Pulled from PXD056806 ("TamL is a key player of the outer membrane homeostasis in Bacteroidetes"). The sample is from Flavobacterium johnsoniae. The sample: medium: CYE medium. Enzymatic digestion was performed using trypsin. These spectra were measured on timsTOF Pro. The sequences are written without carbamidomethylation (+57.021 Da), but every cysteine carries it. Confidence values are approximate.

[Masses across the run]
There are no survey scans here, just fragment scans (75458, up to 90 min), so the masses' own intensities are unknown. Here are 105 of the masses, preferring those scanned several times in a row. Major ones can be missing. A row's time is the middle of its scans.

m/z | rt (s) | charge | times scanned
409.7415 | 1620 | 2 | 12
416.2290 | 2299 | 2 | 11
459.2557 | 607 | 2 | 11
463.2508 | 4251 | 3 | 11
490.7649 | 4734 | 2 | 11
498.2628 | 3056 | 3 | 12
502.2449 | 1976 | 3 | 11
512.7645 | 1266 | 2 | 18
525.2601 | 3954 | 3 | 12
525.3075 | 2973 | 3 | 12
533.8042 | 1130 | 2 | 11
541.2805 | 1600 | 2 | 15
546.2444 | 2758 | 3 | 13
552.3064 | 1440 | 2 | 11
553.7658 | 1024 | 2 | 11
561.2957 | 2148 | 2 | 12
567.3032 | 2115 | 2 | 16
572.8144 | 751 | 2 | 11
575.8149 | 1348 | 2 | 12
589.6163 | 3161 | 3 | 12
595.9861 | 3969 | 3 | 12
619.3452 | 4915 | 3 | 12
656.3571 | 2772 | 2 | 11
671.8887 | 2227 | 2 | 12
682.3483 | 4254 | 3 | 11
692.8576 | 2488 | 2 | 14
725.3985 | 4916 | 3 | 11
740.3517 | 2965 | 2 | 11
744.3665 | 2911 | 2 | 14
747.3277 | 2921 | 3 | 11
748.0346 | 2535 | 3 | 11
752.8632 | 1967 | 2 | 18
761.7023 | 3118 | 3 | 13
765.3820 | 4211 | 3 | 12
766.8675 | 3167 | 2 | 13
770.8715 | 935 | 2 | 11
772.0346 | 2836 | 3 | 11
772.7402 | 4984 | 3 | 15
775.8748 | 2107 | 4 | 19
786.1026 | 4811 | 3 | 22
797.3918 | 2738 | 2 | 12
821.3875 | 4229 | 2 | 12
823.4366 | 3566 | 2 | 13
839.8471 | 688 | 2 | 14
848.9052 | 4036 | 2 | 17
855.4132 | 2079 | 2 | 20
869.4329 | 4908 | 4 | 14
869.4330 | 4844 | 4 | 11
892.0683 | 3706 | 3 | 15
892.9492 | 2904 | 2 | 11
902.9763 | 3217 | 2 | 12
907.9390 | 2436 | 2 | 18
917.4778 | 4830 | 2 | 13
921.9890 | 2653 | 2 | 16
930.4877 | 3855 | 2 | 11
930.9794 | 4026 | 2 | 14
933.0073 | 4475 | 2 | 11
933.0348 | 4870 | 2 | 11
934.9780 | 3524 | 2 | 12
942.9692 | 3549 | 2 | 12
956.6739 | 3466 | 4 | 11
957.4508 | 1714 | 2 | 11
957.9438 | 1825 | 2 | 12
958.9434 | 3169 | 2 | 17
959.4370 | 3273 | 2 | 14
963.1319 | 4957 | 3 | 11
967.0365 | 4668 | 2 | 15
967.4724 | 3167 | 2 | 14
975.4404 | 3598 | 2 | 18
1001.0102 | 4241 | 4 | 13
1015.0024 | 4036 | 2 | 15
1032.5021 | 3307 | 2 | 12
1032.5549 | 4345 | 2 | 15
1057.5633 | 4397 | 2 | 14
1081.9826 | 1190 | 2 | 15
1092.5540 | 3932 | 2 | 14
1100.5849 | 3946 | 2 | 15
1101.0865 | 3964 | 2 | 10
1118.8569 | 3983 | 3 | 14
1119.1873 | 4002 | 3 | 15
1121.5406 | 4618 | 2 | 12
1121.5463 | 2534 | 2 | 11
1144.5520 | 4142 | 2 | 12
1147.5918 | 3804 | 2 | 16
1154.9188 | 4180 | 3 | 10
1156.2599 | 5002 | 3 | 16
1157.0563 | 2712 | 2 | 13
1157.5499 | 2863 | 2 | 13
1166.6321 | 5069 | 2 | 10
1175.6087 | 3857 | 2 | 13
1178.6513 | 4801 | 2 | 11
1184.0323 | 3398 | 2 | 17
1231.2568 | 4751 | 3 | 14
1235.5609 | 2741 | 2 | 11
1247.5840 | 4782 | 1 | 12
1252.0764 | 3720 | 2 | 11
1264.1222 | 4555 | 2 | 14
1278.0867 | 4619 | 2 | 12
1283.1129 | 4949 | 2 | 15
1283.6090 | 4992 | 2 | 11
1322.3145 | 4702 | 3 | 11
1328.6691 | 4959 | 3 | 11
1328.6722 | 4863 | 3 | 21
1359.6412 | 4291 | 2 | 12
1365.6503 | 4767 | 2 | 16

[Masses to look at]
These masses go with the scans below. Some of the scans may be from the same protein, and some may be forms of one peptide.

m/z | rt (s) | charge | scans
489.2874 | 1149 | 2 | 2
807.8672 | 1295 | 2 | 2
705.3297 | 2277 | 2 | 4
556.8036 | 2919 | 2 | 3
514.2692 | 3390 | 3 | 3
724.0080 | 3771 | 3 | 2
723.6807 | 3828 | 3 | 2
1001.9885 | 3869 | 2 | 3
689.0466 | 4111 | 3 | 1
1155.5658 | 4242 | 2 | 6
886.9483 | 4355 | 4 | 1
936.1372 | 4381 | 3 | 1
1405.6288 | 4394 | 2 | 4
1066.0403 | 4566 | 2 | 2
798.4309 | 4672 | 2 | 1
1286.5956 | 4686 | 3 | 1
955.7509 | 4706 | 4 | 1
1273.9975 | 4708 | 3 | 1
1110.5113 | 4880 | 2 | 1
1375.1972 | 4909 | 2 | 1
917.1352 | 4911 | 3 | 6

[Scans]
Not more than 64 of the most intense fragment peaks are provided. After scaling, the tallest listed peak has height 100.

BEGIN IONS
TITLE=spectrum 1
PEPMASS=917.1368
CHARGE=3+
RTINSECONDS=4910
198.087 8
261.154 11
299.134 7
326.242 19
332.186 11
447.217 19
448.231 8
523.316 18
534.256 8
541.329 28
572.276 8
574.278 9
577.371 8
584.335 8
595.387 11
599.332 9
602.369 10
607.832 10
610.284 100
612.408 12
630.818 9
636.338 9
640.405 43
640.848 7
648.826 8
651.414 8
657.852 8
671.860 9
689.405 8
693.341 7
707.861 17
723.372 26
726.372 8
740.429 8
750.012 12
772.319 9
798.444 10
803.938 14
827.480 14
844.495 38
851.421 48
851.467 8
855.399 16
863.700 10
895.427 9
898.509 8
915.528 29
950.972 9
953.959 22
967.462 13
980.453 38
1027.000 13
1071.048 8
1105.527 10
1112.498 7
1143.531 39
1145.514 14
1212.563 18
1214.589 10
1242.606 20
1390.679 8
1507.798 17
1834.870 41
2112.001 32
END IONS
Assignments:
- y_2 +NK, 261.154
- y_4 +DA, 447.217
- y_5 +Y, 610.284
- y_6 +L, 723.372
- y_7 +Q, 851.421
- y_8 +E, 980.453
- y_9 +Y, 1143.531
- y_9(2+), 572.276
- y_10 +V, 1242.606
- y_15, 1834.870
- y_17(2+) +FA, 1027.000
- y_21(2+), 1212.563
- b_3 +VLI, 326.242
- b_5 +NT, 541.329
- b_6 +V, 640.405
- b_8 +GF, 844.495
- b_9 +A, 915.528
- b_14, 1507.798
- b_5-H2O, 523.316
- b_8-NH3, 827.480
- b_9-NH3, 898.509
- a_6, 612.408
- internal PNS, 299.134
- internal YEQL, 534.256
Proposed peptides: {"VLINTVGFAPNSFFVYEQLYDANK": "confident"}
From: SusC-like TonB-dependent receptor (Fjoh_1405, A5FK31)

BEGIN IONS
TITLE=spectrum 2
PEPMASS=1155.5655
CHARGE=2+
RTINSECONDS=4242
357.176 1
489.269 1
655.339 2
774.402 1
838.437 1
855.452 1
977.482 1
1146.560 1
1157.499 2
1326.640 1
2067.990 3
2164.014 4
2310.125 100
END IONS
Assignments:
- y_4, 489.269
- y_7 +EVG, 774.402
- y_12, 1326.640
- y_18(2+), 977.482
- y_19 +N, 2067.990
- b_3 +IEN, 357.176
- b_6 +LGQ, 655.339
- b_8 +TV, 855.452
- b_20, 2164.014
- b_8-NH3, 838.437
- precursor-H2O(2+), 1146.560
- precursor, 2310.125
Proposed peptides: {"IENLGQTVEGFQGYEVGDNIK": "probable"}
From: SusC-like TonB-dependent receptor (Fjoh_1405, A5FK31)

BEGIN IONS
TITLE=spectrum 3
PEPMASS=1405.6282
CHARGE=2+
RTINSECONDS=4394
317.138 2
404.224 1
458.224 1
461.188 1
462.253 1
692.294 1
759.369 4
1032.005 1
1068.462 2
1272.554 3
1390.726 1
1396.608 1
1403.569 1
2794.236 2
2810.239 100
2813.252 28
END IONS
Assignments:
- y_3 +TQR, 404.224
- y_9, 1068.462
- y_11 +GF, 1272.554
- b_4, 458.224
- precursor-H2O(2+), 1396.608
- precursor, 2810.239
Proposed peptides: {"QTDLSNVSSDYLNTGFTFEDN(+0.98)GTQR": "possible"}
From: SusC-like TonB-dependent receptor (Fjoh_1405, A5FK31), if the peptide is right

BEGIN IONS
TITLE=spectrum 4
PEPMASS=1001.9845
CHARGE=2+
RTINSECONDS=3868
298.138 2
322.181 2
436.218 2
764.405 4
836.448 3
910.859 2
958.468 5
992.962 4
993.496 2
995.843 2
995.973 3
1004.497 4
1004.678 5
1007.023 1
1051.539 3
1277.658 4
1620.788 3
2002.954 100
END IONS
Assignments:
- y_6, 764.405
- y_12, 1277.658
- y_15 +PMD, 1620.788
- y_18(2+) +PPT, 958.468
- precursor, 2002.954
Proposed peptides: {"SPPTPMDNIGGTATNINFR": "probable"}
From: RagB/SusD domain protein (Fjoh_4094, A5FCG9)

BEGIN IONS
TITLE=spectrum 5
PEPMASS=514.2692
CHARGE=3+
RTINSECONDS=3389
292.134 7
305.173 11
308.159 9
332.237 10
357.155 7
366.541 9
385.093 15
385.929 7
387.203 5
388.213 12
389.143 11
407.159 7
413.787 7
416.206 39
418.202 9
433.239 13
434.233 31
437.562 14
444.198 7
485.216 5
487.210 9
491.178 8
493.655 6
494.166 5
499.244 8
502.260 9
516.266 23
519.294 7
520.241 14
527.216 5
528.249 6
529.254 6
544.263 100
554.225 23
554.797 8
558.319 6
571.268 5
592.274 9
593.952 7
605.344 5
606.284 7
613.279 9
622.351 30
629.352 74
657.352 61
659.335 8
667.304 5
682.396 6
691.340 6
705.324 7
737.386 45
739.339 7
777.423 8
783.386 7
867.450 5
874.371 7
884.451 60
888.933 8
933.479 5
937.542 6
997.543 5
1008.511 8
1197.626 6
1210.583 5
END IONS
Assignments:
- y_5, 622.351
- y_6 +D, 737.386
- y_7 +F, 884.451
- y_8 +L, 997.543
- b_3 +RMQ, 416.206
- b_4 +Q, 544.263
- b_5 +L, 657.352
- b_9, 1210.583
- y_9-NH3(2+), 554.797
- a_3, 388.213
- a_5, 629.352
- internal DYQ, 407.159
- internal DYQI, 520.241
- internal FDYQ, 554.225
Proposed peptides: {"RMQQLFDYQIAK": "confident"}
From: Membrane protein YfhO (Fjoh_2424, A5FH64)

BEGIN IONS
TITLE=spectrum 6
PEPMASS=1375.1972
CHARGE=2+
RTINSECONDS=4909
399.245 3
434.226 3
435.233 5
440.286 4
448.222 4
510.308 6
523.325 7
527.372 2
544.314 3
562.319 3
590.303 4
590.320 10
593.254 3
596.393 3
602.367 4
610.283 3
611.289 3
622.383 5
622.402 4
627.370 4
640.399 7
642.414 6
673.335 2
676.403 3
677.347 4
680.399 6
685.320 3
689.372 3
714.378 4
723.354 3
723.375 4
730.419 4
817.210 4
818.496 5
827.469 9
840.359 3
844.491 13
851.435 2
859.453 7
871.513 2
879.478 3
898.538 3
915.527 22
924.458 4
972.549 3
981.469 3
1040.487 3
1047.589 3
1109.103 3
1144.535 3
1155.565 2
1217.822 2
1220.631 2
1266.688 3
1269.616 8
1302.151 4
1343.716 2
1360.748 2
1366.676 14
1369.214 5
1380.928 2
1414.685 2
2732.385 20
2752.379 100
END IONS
Same neutral mass as scan 1, at another charge and at about the same time. Recurring here: that scan's b_6, b_8, b_9, y_5, y_6 and y_7.
Assignments:
- y_5, 610.283
- y_6 +L, 723.375
- y_7 +Q, 851.435
- y_20(2+), 1155.565
- b_4, 440.286
- b_6 +TV, 640.399
- b_8 +GF, 844.491
- b_9 +A, 915.527
- b_13, 1360.748
- y_5-NH3, 593.254
- b_5-H2O, 523.325
- b_6-H2O, 622.402
- b_7-NH3, 680.399
- b_8-NH3, 827.469
- b_13-NH3, 1343.716
- precursor-NH3(2+), 1366.676
Proposed peptides: {"VLINTVGFAPNSFFVYEQLYDANK": "probable"}
From: SusC-like TonB-dependent receptor (Fjoh_1405, A5FK31)

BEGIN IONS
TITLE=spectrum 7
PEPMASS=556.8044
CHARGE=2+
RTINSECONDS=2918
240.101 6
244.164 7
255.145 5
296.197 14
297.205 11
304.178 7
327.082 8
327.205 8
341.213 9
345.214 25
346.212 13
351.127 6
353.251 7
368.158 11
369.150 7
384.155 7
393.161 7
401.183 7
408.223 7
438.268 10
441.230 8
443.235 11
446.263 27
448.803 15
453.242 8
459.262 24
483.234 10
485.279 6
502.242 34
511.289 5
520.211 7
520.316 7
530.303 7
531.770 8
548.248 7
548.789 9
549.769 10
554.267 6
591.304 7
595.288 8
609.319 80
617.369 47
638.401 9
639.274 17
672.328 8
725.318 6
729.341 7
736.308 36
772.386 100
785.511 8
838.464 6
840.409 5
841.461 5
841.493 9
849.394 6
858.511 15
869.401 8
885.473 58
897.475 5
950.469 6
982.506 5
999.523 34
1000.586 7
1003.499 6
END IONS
Assignments:
- y_3 +PTK, 345.214
- y_4 +T, 446.263
- y_5 +Y, 609.319
- y_6 +Y, 772.386
- y_7 +L, 885.473
- y_7(2+), 443.235
- y_8 +N, 999.523
- b_3 +LNL, 341.213
- y_3-H2O, 327.205
- y_5-H2O, 591.304
- y_8-NH3, 982.506
Proposed peptides: {"LNLYYTPTK": "confident"}
From: Patatin (Fjoh_2927, A5FFS8)

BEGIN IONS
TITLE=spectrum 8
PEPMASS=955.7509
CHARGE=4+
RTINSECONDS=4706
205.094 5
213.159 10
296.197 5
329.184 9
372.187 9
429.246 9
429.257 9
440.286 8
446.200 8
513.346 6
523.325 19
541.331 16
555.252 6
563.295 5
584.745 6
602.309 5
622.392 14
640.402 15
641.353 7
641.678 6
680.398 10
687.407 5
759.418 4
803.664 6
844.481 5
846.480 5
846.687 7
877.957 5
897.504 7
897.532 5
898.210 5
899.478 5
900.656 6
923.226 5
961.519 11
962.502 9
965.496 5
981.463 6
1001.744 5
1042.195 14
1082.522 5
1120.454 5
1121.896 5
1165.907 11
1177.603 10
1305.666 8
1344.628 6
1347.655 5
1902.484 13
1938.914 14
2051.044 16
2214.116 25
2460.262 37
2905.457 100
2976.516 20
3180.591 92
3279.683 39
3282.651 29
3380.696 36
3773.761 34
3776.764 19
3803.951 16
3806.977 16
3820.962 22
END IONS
Relative to scan 1, the neutral mass is about 1070.59 Da heavier. Shared peaks include that scan's b_5, b_6 and b_8. Moved by the same mass: scan 1's y_8 to 2051.044 (y_18 here), y_9 to 2214.116 (y_19 here), y_15 to 2905.457 (y_25 here).
Assignments:
- y_9, 961.519
- y_14(2+), 759.418
- y_17(3+) +QLY, 641.353
- y_18 +E, 2051.044
- y_19 +Y, 2214.116
- y_21 +FV, 2460.262
- y_25, 2905.457
- y_26 +A, 2976.516
- y_28 +GF, 3180.591
- y_29 +V, 3279.683
- y_30 +T, 3380.696
- b_2 +VL, 213.159
- b_4 +IN, 440.286
- b_5 +T, 541.331
- b_6 +V, 640.402
- b_8 +GF, 844.481
- b_32(3+), 1177.603
- y_3-NH3, 372.187
- b_5-H2O, 523.325
- b_6-H2O, 622.392
- b_7-NH3, 680.398
- b_9-H2O, 897.532
- internal INT, 329.184
Proposed peptides: {"VLINTVGFAPNSFFVYEQLYDANKKPIAGAYVDR": "probable"}
From: SusC-like TonB-dependent receptor (Fjoh_1405, A5FK31)

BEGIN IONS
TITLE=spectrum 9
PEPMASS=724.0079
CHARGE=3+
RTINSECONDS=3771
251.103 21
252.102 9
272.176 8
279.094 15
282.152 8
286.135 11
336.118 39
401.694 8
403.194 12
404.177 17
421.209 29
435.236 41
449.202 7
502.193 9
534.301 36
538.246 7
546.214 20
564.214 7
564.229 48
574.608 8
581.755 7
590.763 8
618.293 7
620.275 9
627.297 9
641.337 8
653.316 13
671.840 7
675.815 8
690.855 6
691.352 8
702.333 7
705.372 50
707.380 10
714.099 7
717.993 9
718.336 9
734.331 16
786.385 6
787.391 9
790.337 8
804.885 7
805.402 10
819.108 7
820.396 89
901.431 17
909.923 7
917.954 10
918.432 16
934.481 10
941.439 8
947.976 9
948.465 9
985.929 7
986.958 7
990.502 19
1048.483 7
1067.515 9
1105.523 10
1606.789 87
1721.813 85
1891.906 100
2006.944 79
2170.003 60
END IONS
Assignments:
- y_2 +PR, 272.176
- y_3 +Y, 435.236
- y_4 +V, 534.301
- y_6 +GN, 705.372
- y_7 +D, 820.396
- y_9 +GI, 990.502
- y_10 +N(+0.98), 1105.523
- y_12(2+) +KF, 690.855
- y_14 +PE, 1606.789
- y_15 +D, 1721.813
- y_16(2+) +L, 917.954
- y_17 +G, 1891.906
- y_18 +D, 2006.944
- b_2 +YD, 279.094
- b_3 +G, 336.118
- b_4 +L, 449.202
- b_5 +D, 564.229
- b_7 +PE, 790.337
- b_8 +K, 918.432
- b_10(2+) +FN(+0.98), 590.763
- b_12(2+) +GI, 675.815
- y_7-H2O(2+), 401.694
- y_11-NH3(2+), 618.293
- b_5-H2O, 546.214
- b_9-NH3, 1048.483
- b_10-H2O(2+), 581.755
- a_2, 251.103
- a_4, 421.209
- precursor-H2O(3+), 717.993
- precursor-NH3(3+), 718.336
- precursor, 2170.003
- y_12(2+) 13C, 691.352
Proposed peptides: {"YDGLDPEKFN(+0.98)GIDGNVYPR": "confident"}
From: SusC-like TonB-dependent receptor (Fjoh_1405, A5FK31)

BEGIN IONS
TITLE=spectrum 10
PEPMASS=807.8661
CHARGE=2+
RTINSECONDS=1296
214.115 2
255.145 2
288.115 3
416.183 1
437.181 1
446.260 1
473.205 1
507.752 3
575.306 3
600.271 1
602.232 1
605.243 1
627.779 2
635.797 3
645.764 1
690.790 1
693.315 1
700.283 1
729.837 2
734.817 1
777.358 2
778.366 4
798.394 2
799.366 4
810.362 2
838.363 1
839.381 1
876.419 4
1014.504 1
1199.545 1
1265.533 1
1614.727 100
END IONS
Assignments:
- y_4, 446.260
- y_5 +E, 575.306
- y_7 +SD, 777.358
- y_8 +V, 876.419
- y_11 +GEH, 1199.545
- y_11(2+), 600.271
- y_12(2+) +A, 635.797
- y_13(2+) +D, 693.315
- b_5, 416.183
- b_6 +G, 473.205
- b_7 +E, 602.232
- b_9 +HV, 838.363
- b_15(2+), 734.817
- precursor-NH3(2+), 799.366
- precursor, 1614.727
Proposed peptides: {"GTADAGEHVSDEIDAK": "confident"}
From: Uncharacterized conserved protein UCP016719 (Fjoh_4806, A5FAG3)

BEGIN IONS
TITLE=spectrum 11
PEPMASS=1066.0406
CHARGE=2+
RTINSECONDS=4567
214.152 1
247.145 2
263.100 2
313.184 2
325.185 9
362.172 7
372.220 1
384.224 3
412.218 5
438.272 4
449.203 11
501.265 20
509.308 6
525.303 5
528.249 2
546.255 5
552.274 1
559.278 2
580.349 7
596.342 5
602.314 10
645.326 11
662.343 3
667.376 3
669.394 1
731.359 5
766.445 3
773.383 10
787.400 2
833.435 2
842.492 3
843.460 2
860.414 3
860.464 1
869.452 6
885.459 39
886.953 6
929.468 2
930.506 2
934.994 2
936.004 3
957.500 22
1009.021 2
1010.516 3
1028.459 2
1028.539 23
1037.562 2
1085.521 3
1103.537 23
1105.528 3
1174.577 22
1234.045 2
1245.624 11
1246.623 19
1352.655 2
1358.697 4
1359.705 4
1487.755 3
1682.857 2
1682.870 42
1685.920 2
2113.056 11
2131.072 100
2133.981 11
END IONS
Assignments:
- y_5, 501.265
- y_6 +T, 602.314
- y_7 +E, 731.359
- y_10 +PFQ, 1103.537
- y_10(2+), 552.274
- y_11 +A, 1174.577
- y_12 +A, 1245.624
- y_13 +I, 1358.697
- y_16 +PVQ, 1682.870
- y_17(2+) +S, 885.459
- y_18(2+) +V, 934.994
- b_2 +DF, 263.100
- b_3 +V, 362.172
- b_4 +S, 449.203
- b_5 +P, 546.255
- b_6 +V, 645.326
- b_7 +Q, 773.383
- b_9 +IA, 957.500
- b_10 +A, 1028.539
- y_10-H2O, 1085.521
- y_16-NH3(2+), 833.435
- b_5-H2O, 528.249
- b_8-NH3, 869.452
- precursor, 2131.072
- internal FV, 247.145
- internal PVQ, 325.185
- internal QIAA, 384.224
- internal SPVQ, 412.218
- internal PVQI, 438.272
- internal PVQIA, 509.308
- internal PVQIAA, 580.349
- y_13 13C, 1359.705
Proposed peptides: {"DFVSPVQIAAPFQETPADAK": "confident"}
From: Membrane protein YfhO (Fjoh_2424, A5FH64)

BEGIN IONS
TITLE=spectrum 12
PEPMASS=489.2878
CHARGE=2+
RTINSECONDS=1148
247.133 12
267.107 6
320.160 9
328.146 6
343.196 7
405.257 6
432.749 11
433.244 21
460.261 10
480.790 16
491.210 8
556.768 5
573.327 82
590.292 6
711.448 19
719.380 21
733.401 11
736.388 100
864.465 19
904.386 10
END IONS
Assignments:
- y_5, 573.327
- y_6 +Y, 736.388
- y_7 +K, 864.465
- y_7(2+), 432.749
- b_3 +IKY, 405.257
Proposed peptides: {"IKYPTEVK": "probable"}
From: Probable potassium transport system protein Kup (kup, A5FAI5)

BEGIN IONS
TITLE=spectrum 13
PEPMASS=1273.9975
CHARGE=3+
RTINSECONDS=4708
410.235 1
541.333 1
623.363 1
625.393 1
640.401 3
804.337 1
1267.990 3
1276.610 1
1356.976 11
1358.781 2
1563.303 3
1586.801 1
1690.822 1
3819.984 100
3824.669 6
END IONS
Assignments:
- y_30(2+), 1690.822
- b_5, 541.333
- b_6 +V, 640.401
- precursor-H2O(3+), 1267.990
- precursor, 3819.984
Proposed peptides: {"VLINTVGFAPNSFFVYEQLYDANKKPIAGAYVDR": "possible"}
From: SusC-like TonB-dependent receptor (Fjoh_1405, A5FK31), if the peptide is right

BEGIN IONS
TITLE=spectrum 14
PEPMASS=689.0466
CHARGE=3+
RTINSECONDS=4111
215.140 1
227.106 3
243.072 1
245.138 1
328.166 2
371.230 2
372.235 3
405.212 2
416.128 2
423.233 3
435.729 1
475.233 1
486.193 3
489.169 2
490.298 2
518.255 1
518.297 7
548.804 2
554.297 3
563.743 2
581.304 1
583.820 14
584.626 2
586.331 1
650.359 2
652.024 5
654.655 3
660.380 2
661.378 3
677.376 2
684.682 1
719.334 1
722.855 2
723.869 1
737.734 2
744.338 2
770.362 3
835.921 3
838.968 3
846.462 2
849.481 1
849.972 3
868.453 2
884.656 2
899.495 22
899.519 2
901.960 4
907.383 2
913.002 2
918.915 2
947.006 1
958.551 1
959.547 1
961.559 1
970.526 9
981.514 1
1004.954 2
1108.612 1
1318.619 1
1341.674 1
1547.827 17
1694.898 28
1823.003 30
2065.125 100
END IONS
Assignments:
- y_8, 899.495
- y_9 +A, 970.526
- y_10(2+) +H, 554.297
- y_12(2+) +VL, 660.380
- y_14 +PM, 1547.827
- y_15 +F, 1694.898
- y_16 +K, 1823.003
- b_3 +IEK, 371.230
- b_4 +F, 518.297
- b_7(2+) +PMV, 423.233
- b_8 +L, 958.551
- b_10(2+) +HA, 583.820
- a_2, 215.140
- precursor, 2065.125
- internal EKF, 405.212
- b_8 13C, 959.547
Proposed peptides: {"IEKFPMVLHAPENIGLTR": "probable"}
From: Probable potassium transport system protein Kup (kup, A5FAI5)

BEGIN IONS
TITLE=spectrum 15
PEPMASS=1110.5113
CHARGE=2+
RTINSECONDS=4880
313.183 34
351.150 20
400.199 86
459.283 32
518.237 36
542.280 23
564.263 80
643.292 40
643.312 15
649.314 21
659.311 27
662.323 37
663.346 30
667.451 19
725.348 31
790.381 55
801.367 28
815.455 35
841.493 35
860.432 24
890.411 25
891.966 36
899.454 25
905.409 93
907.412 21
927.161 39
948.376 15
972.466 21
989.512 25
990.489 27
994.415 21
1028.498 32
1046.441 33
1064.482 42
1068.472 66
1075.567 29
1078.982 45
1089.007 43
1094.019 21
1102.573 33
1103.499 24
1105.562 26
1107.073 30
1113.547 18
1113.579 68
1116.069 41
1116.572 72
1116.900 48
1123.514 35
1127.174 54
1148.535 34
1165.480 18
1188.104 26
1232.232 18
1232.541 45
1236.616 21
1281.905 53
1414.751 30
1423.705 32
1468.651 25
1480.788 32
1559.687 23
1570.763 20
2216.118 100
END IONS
Assignments:
- y_5, 643.312
- y_6 +F, 790.381
- y_7 +D, 905.409
- y_8 +Y, 1068.472
- b_3 +VNW, 400.199
- b_8-NH3, 972.466
Proposed peptides: {"VNWYVNNVYYDFFDAYK": "probable"}
From: RagB/SusD domain protein (Fjoh_4094, A5FCG9)

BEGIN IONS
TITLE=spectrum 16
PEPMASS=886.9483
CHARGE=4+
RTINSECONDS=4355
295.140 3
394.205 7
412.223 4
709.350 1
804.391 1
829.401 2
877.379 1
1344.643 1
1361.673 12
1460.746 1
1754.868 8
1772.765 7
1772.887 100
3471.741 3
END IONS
Assignments:
- b_16, 1772.887
- b_16-H2O, 1754.868
Proposed peptides: {"LVILEEAWPFASISSEITYIVQEQAFDFLDA": "possible"}
From: a variant or close relative of Pyruvate dehydrogenase E1 component beta subunit (SAMN05444388_101466, A0A1B2TXN7), if the peptide is right

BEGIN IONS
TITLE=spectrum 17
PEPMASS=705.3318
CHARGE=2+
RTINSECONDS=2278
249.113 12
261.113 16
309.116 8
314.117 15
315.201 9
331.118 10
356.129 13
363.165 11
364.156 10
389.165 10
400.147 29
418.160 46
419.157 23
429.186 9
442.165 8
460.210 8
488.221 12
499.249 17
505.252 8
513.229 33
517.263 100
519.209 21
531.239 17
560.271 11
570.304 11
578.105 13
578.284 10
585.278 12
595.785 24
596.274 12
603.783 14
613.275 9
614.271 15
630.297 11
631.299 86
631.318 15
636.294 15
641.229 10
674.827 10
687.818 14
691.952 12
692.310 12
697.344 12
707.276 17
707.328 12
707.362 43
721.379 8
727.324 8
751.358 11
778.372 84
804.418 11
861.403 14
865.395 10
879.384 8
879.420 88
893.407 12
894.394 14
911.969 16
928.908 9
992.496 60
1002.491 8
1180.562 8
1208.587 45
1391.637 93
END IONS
Assignments:
- y_5, 517.263
- y_6 +N, 631.299
- y_7 +F, 778.372
- y_8 +T, 879.420
- y_9 +L, 992.496
- y_11 +SE, 1208.587
- b_4, 418.160
- b_5 +L, 531.239
- b_8 +TFN, 893.407
- y_5-H2O, 499.249
- y_8-H2O, 861.403
- y_11-H2O(2+), 595.785
- y_11-NH3(2+), 596.274
- b_4-H2O, 400.147
- b_5-H2O, 513.229
- b_6-H2O, 614.271
- internal TFN, 363.165
Proposed peptides: {"SNSELTFNPDGTK": "confident"}
From: Membrane protein YfhO (Fjoh_2424, A5FH64)

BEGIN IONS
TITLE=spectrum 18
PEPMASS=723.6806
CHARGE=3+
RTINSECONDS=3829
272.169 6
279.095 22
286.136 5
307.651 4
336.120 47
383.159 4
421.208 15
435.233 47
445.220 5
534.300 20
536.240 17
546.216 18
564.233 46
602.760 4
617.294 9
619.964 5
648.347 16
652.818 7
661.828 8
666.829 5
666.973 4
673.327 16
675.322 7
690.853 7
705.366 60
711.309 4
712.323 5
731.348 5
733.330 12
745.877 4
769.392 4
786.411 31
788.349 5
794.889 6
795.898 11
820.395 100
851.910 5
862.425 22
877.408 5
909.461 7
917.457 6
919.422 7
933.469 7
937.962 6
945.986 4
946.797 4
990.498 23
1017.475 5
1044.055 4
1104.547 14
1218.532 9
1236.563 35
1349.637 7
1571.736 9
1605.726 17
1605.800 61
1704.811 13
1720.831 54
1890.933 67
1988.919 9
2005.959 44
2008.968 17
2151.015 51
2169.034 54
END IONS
Against scan 9, the neutral mass is about 0.98 Da lighter. Recurring here: that scan's b_3, b_5, y_2, y_3, y_4, y_6, y_7 and y_9. Shifted by that mass, divided by the ion's charge: scan 9's b_12(2+) to 675.322, y_10 to 1104.547, y_14 to 1605.800, y_15 to 1720.831, y_16(2+) to 917.457.
Assignments:
- y_2 +PR, 272.169
- y_3 +Y, 435.233
- y_4 +V, 534.300
- y_5 +N, 648.347
- y_6 +G, 705.366
- y_7 +D, 820.395
- y_8 +I, 933.469
- y_9 +G, 990.498
- y_10 +N, 1104.547
- y_14, 1605.800
- y_15 +D, 1720.831
- y_16(2+) +L, 917.457
- y_17 +G, 1890.933
- y_17(2+), 945.986
- y_18 +D, 2005.959
- b_2 +YD, 279.095
- b_3 +G, 336.120
- b_5 +LD, 564.233
- b_11, 1236.563
- b_12 +I, 1349.637
- b_12(2+), 675.322
- y_11-H2O(2+), 617.294
- y_13-H2O(2+), 745.877
- y_14-NH3(2+), 794.889
- y_15-H2O(2+), 851.910
- y_18-NH3, 1988.919
- b_5-H2O, 546.216
- b_11-H2O, 1218.532
- precursor, 2169.034
- internal PEKFNG, 673.327
Proposed peptides: {"YDGLDPEKFNGIDGNVYPR": "confident"}
From: SusC-like TonB-dependent receptor (Fjoh_1405, A5FK31)

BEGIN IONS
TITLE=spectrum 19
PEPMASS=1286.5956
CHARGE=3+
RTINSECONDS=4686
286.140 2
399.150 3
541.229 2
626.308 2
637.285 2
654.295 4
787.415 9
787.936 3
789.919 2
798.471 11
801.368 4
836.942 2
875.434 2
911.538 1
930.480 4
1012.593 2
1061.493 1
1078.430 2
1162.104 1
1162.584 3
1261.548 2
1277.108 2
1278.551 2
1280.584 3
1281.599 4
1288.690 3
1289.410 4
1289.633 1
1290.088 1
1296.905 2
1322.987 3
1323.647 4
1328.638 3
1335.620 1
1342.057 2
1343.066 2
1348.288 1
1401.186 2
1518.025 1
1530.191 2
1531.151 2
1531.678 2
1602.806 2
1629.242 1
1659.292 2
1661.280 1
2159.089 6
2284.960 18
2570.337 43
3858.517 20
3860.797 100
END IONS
Assignments:
- y_8, 798.471
- y_9 +I, 911.538
- y_10 +T, 1012.593
- y_15(2+), 787.415
- y_16(2+) +V, 836.942
- y_21, 2159.089
- y_30(2+), 1659.292
- b_5, 541.229
- b_7 +IF, 801.368
- b_20, 2284.960
- b_24(2+), 1342.057
- b_6-NH3, 637.285
- precursor-H2O(3+), 1280.584
- internal GEV, 286.140
- internal PDGE, 399.150
Proposed peptides: {"DNDPVIFMESEQMYGDKGEVPDGEYTIPLGVADVK": "probable"}
From: Pyruvate dehydrogenase E1 component beta subunit (SAMN05444388_101466, A0A1B2TXN7)

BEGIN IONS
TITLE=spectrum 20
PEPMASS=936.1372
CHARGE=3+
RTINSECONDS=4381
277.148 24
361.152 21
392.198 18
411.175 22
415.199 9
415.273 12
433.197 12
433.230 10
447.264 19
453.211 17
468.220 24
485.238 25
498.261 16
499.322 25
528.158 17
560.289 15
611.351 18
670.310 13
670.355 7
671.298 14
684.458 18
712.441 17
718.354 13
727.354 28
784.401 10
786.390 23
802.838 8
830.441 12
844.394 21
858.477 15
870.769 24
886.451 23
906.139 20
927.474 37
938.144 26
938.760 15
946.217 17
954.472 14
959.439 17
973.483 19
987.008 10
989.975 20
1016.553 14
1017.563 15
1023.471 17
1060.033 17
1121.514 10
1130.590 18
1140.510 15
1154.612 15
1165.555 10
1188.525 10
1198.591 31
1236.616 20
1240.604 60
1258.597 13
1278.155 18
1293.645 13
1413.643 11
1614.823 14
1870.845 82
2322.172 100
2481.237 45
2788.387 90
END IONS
Assignments: none
Proposed peptides: unassigned

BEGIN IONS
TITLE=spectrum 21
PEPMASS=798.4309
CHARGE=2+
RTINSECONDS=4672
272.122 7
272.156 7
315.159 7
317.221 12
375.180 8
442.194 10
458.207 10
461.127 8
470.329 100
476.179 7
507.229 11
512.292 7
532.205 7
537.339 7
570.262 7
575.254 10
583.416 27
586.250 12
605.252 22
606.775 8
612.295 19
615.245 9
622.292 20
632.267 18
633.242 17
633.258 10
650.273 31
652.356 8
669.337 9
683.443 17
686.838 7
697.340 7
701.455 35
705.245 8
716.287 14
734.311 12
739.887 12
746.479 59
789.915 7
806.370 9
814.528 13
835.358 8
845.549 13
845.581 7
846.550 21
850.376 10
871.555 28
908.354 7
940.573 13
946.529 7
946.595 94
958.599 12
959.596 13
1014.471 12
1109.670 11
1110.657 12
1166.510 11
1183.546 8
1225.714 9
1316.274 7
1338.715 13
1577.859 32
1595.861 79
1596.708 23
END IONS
Assignments:
- y_4, 470.329
- y_5 +L, 583.416
- y_6 +Y, 746.479
- y_7 +V, 845.549
- y_8 +T, 946.595
- y_9 +Y, 1109.670
- y_11 +DN, 1338.715
- b_6, 650.273
- b_6-H2O, 632.267
- b_6-NH3, 633.258
- b_7-NH3, 734.311
- precursor-NH3(2+), 789.915
- precursor, 1595.861
- internal GVD, 272.122
Proposed peptides: {"TGVDNYTVYLPLLK": "probable"}
From: Uncharacterized conserved protein UCP016719 (Fjoh_4806, A5FAG3)

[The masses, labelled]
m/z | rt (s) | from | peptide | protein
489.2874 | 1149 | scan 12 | IKYPTEVK | kup
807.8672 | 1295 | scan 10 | GTADAGEHVSDEIDAK | Uncharacterized conserved protein UCP016719 (A5FAG3)
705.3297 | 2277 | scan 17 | SNSELTFNPDGTK | Membrane protein YfhO (A5FH64)
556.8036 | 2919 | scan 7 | LNLYYTPTK | Patatin (A5FFS8)
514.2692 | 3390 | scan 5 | RMQQLFDYQIAK | Membrane protein YfhO (A5FH64)
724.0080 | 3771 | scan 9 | YDGLDPEKFN(+0.98)GIDGNVYPR | SusC-like TonB-dependent receptor (A5FK31)
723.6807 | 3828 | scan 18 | YDGLDPEKFNGIDGNVYPR | SusC-like TonB-dependent receptor (A5FK31)
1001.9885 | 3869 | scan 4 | SPPTPMDNIGGTATNINFR | RagB/SusD domain protein (A5FCG9)
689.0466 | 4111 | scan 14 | IEKFPMVLHAPENIGLTR | kup
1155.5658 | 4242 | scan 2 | IENLGQTVEGFQGYEVGDNIK | SusC-like TonB-dependent receptor (A5FK31)
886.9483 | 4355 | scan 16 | LVILEEAWPFASISSEITYIVQEQAFDFLDA (uncertain) | a variant or close relative of Pyruvate dehydrogenase E1 component beta subunit (A0A1B2TXN7), if the peptide is right
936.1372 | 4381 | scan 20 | not assigned | -
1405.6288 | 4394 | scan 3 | QTDLSNVSSDYLNTGFTFEDN(+0.98)GTQR (uncertain) | SusC-like TonB-dependent receptor (A5FK31), if the peptide is right
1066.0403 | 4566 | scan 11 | DFVSPVQIAAPFQETPADAK | Membrane protein YfhO (A5FH64)
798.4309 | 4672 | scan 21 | TGVDNYTVYLPLLK | Uncharacterized conserved protein UCP016719 (A5FAG3)
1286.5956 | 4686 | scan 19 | DNDPVIFMESEQMYGDKGEVPDGEYTIPLGVADVK | Pyruvate dehydrogenase E1 component beta subunit (A0A1B2TXN7)
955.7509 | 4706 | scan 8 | VLINTVGFAPNSFFVYEQLYDANKKPIAGAYVDR | SusC-like TonB-dependent receptor (A5FK31)
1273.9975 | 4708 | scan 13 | VLINTVGFAPNSFFVYEQLYDANKKPIAGAYVDR (uncertain) | SusC-like TonB-dependent receptor (A5FK31), if the peptide is right
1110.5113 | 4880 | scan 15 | VNWYVNNVYYDFFDAYK | RagB/SusD domain protein (A5FCG9)
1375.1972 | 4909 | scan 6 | VLINTVGFAPNSFFVYEQLYDANK | SusC-like TonB-dependent receptor (A5FK31)
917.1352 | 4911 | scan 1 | VLINTVGFAPNSFFVYEQLYDANK | SusC-like TonB-dependent receptor (A5FK31)

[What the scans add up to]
- Scans 1, 2, 6, 8, 9 and 18: 4 peptides of SusC-like TonB-dependent receptor (Fjoh_1405, A5FK31). These scans cover residues 764-784, 791-824 and 963-981 of its 993 residues. Scans 3 and 13 may belong here too.
- Scans 4 and 15: 2 peptides of RagB/SusD domain protein (Fjoh_4094, A5FCG9). These scans cover residues 46-62 and 609-627 of its 666 residues.
- Scans 5, 11 and 17: 3 peptides of Membrane protein YfhO (Fjoh_2424, A5FH64). These scans cover residues 253-265, 548-567 and 606-617 of its 812 residues.
- Scans 10 and 21: 2 peptides of Uncharacterized conserved protein UCP016719 (Fjoh_4806, A5FAG3). These scans cover residues 21-34 and 77-92 of its 379 residues.
- Scans 12 and 14: 2 peptides of Probable potassium transport system protein Kup (kup, A5FAI5). These scans cover residues 330-337 and 637-654 of its 657 residues.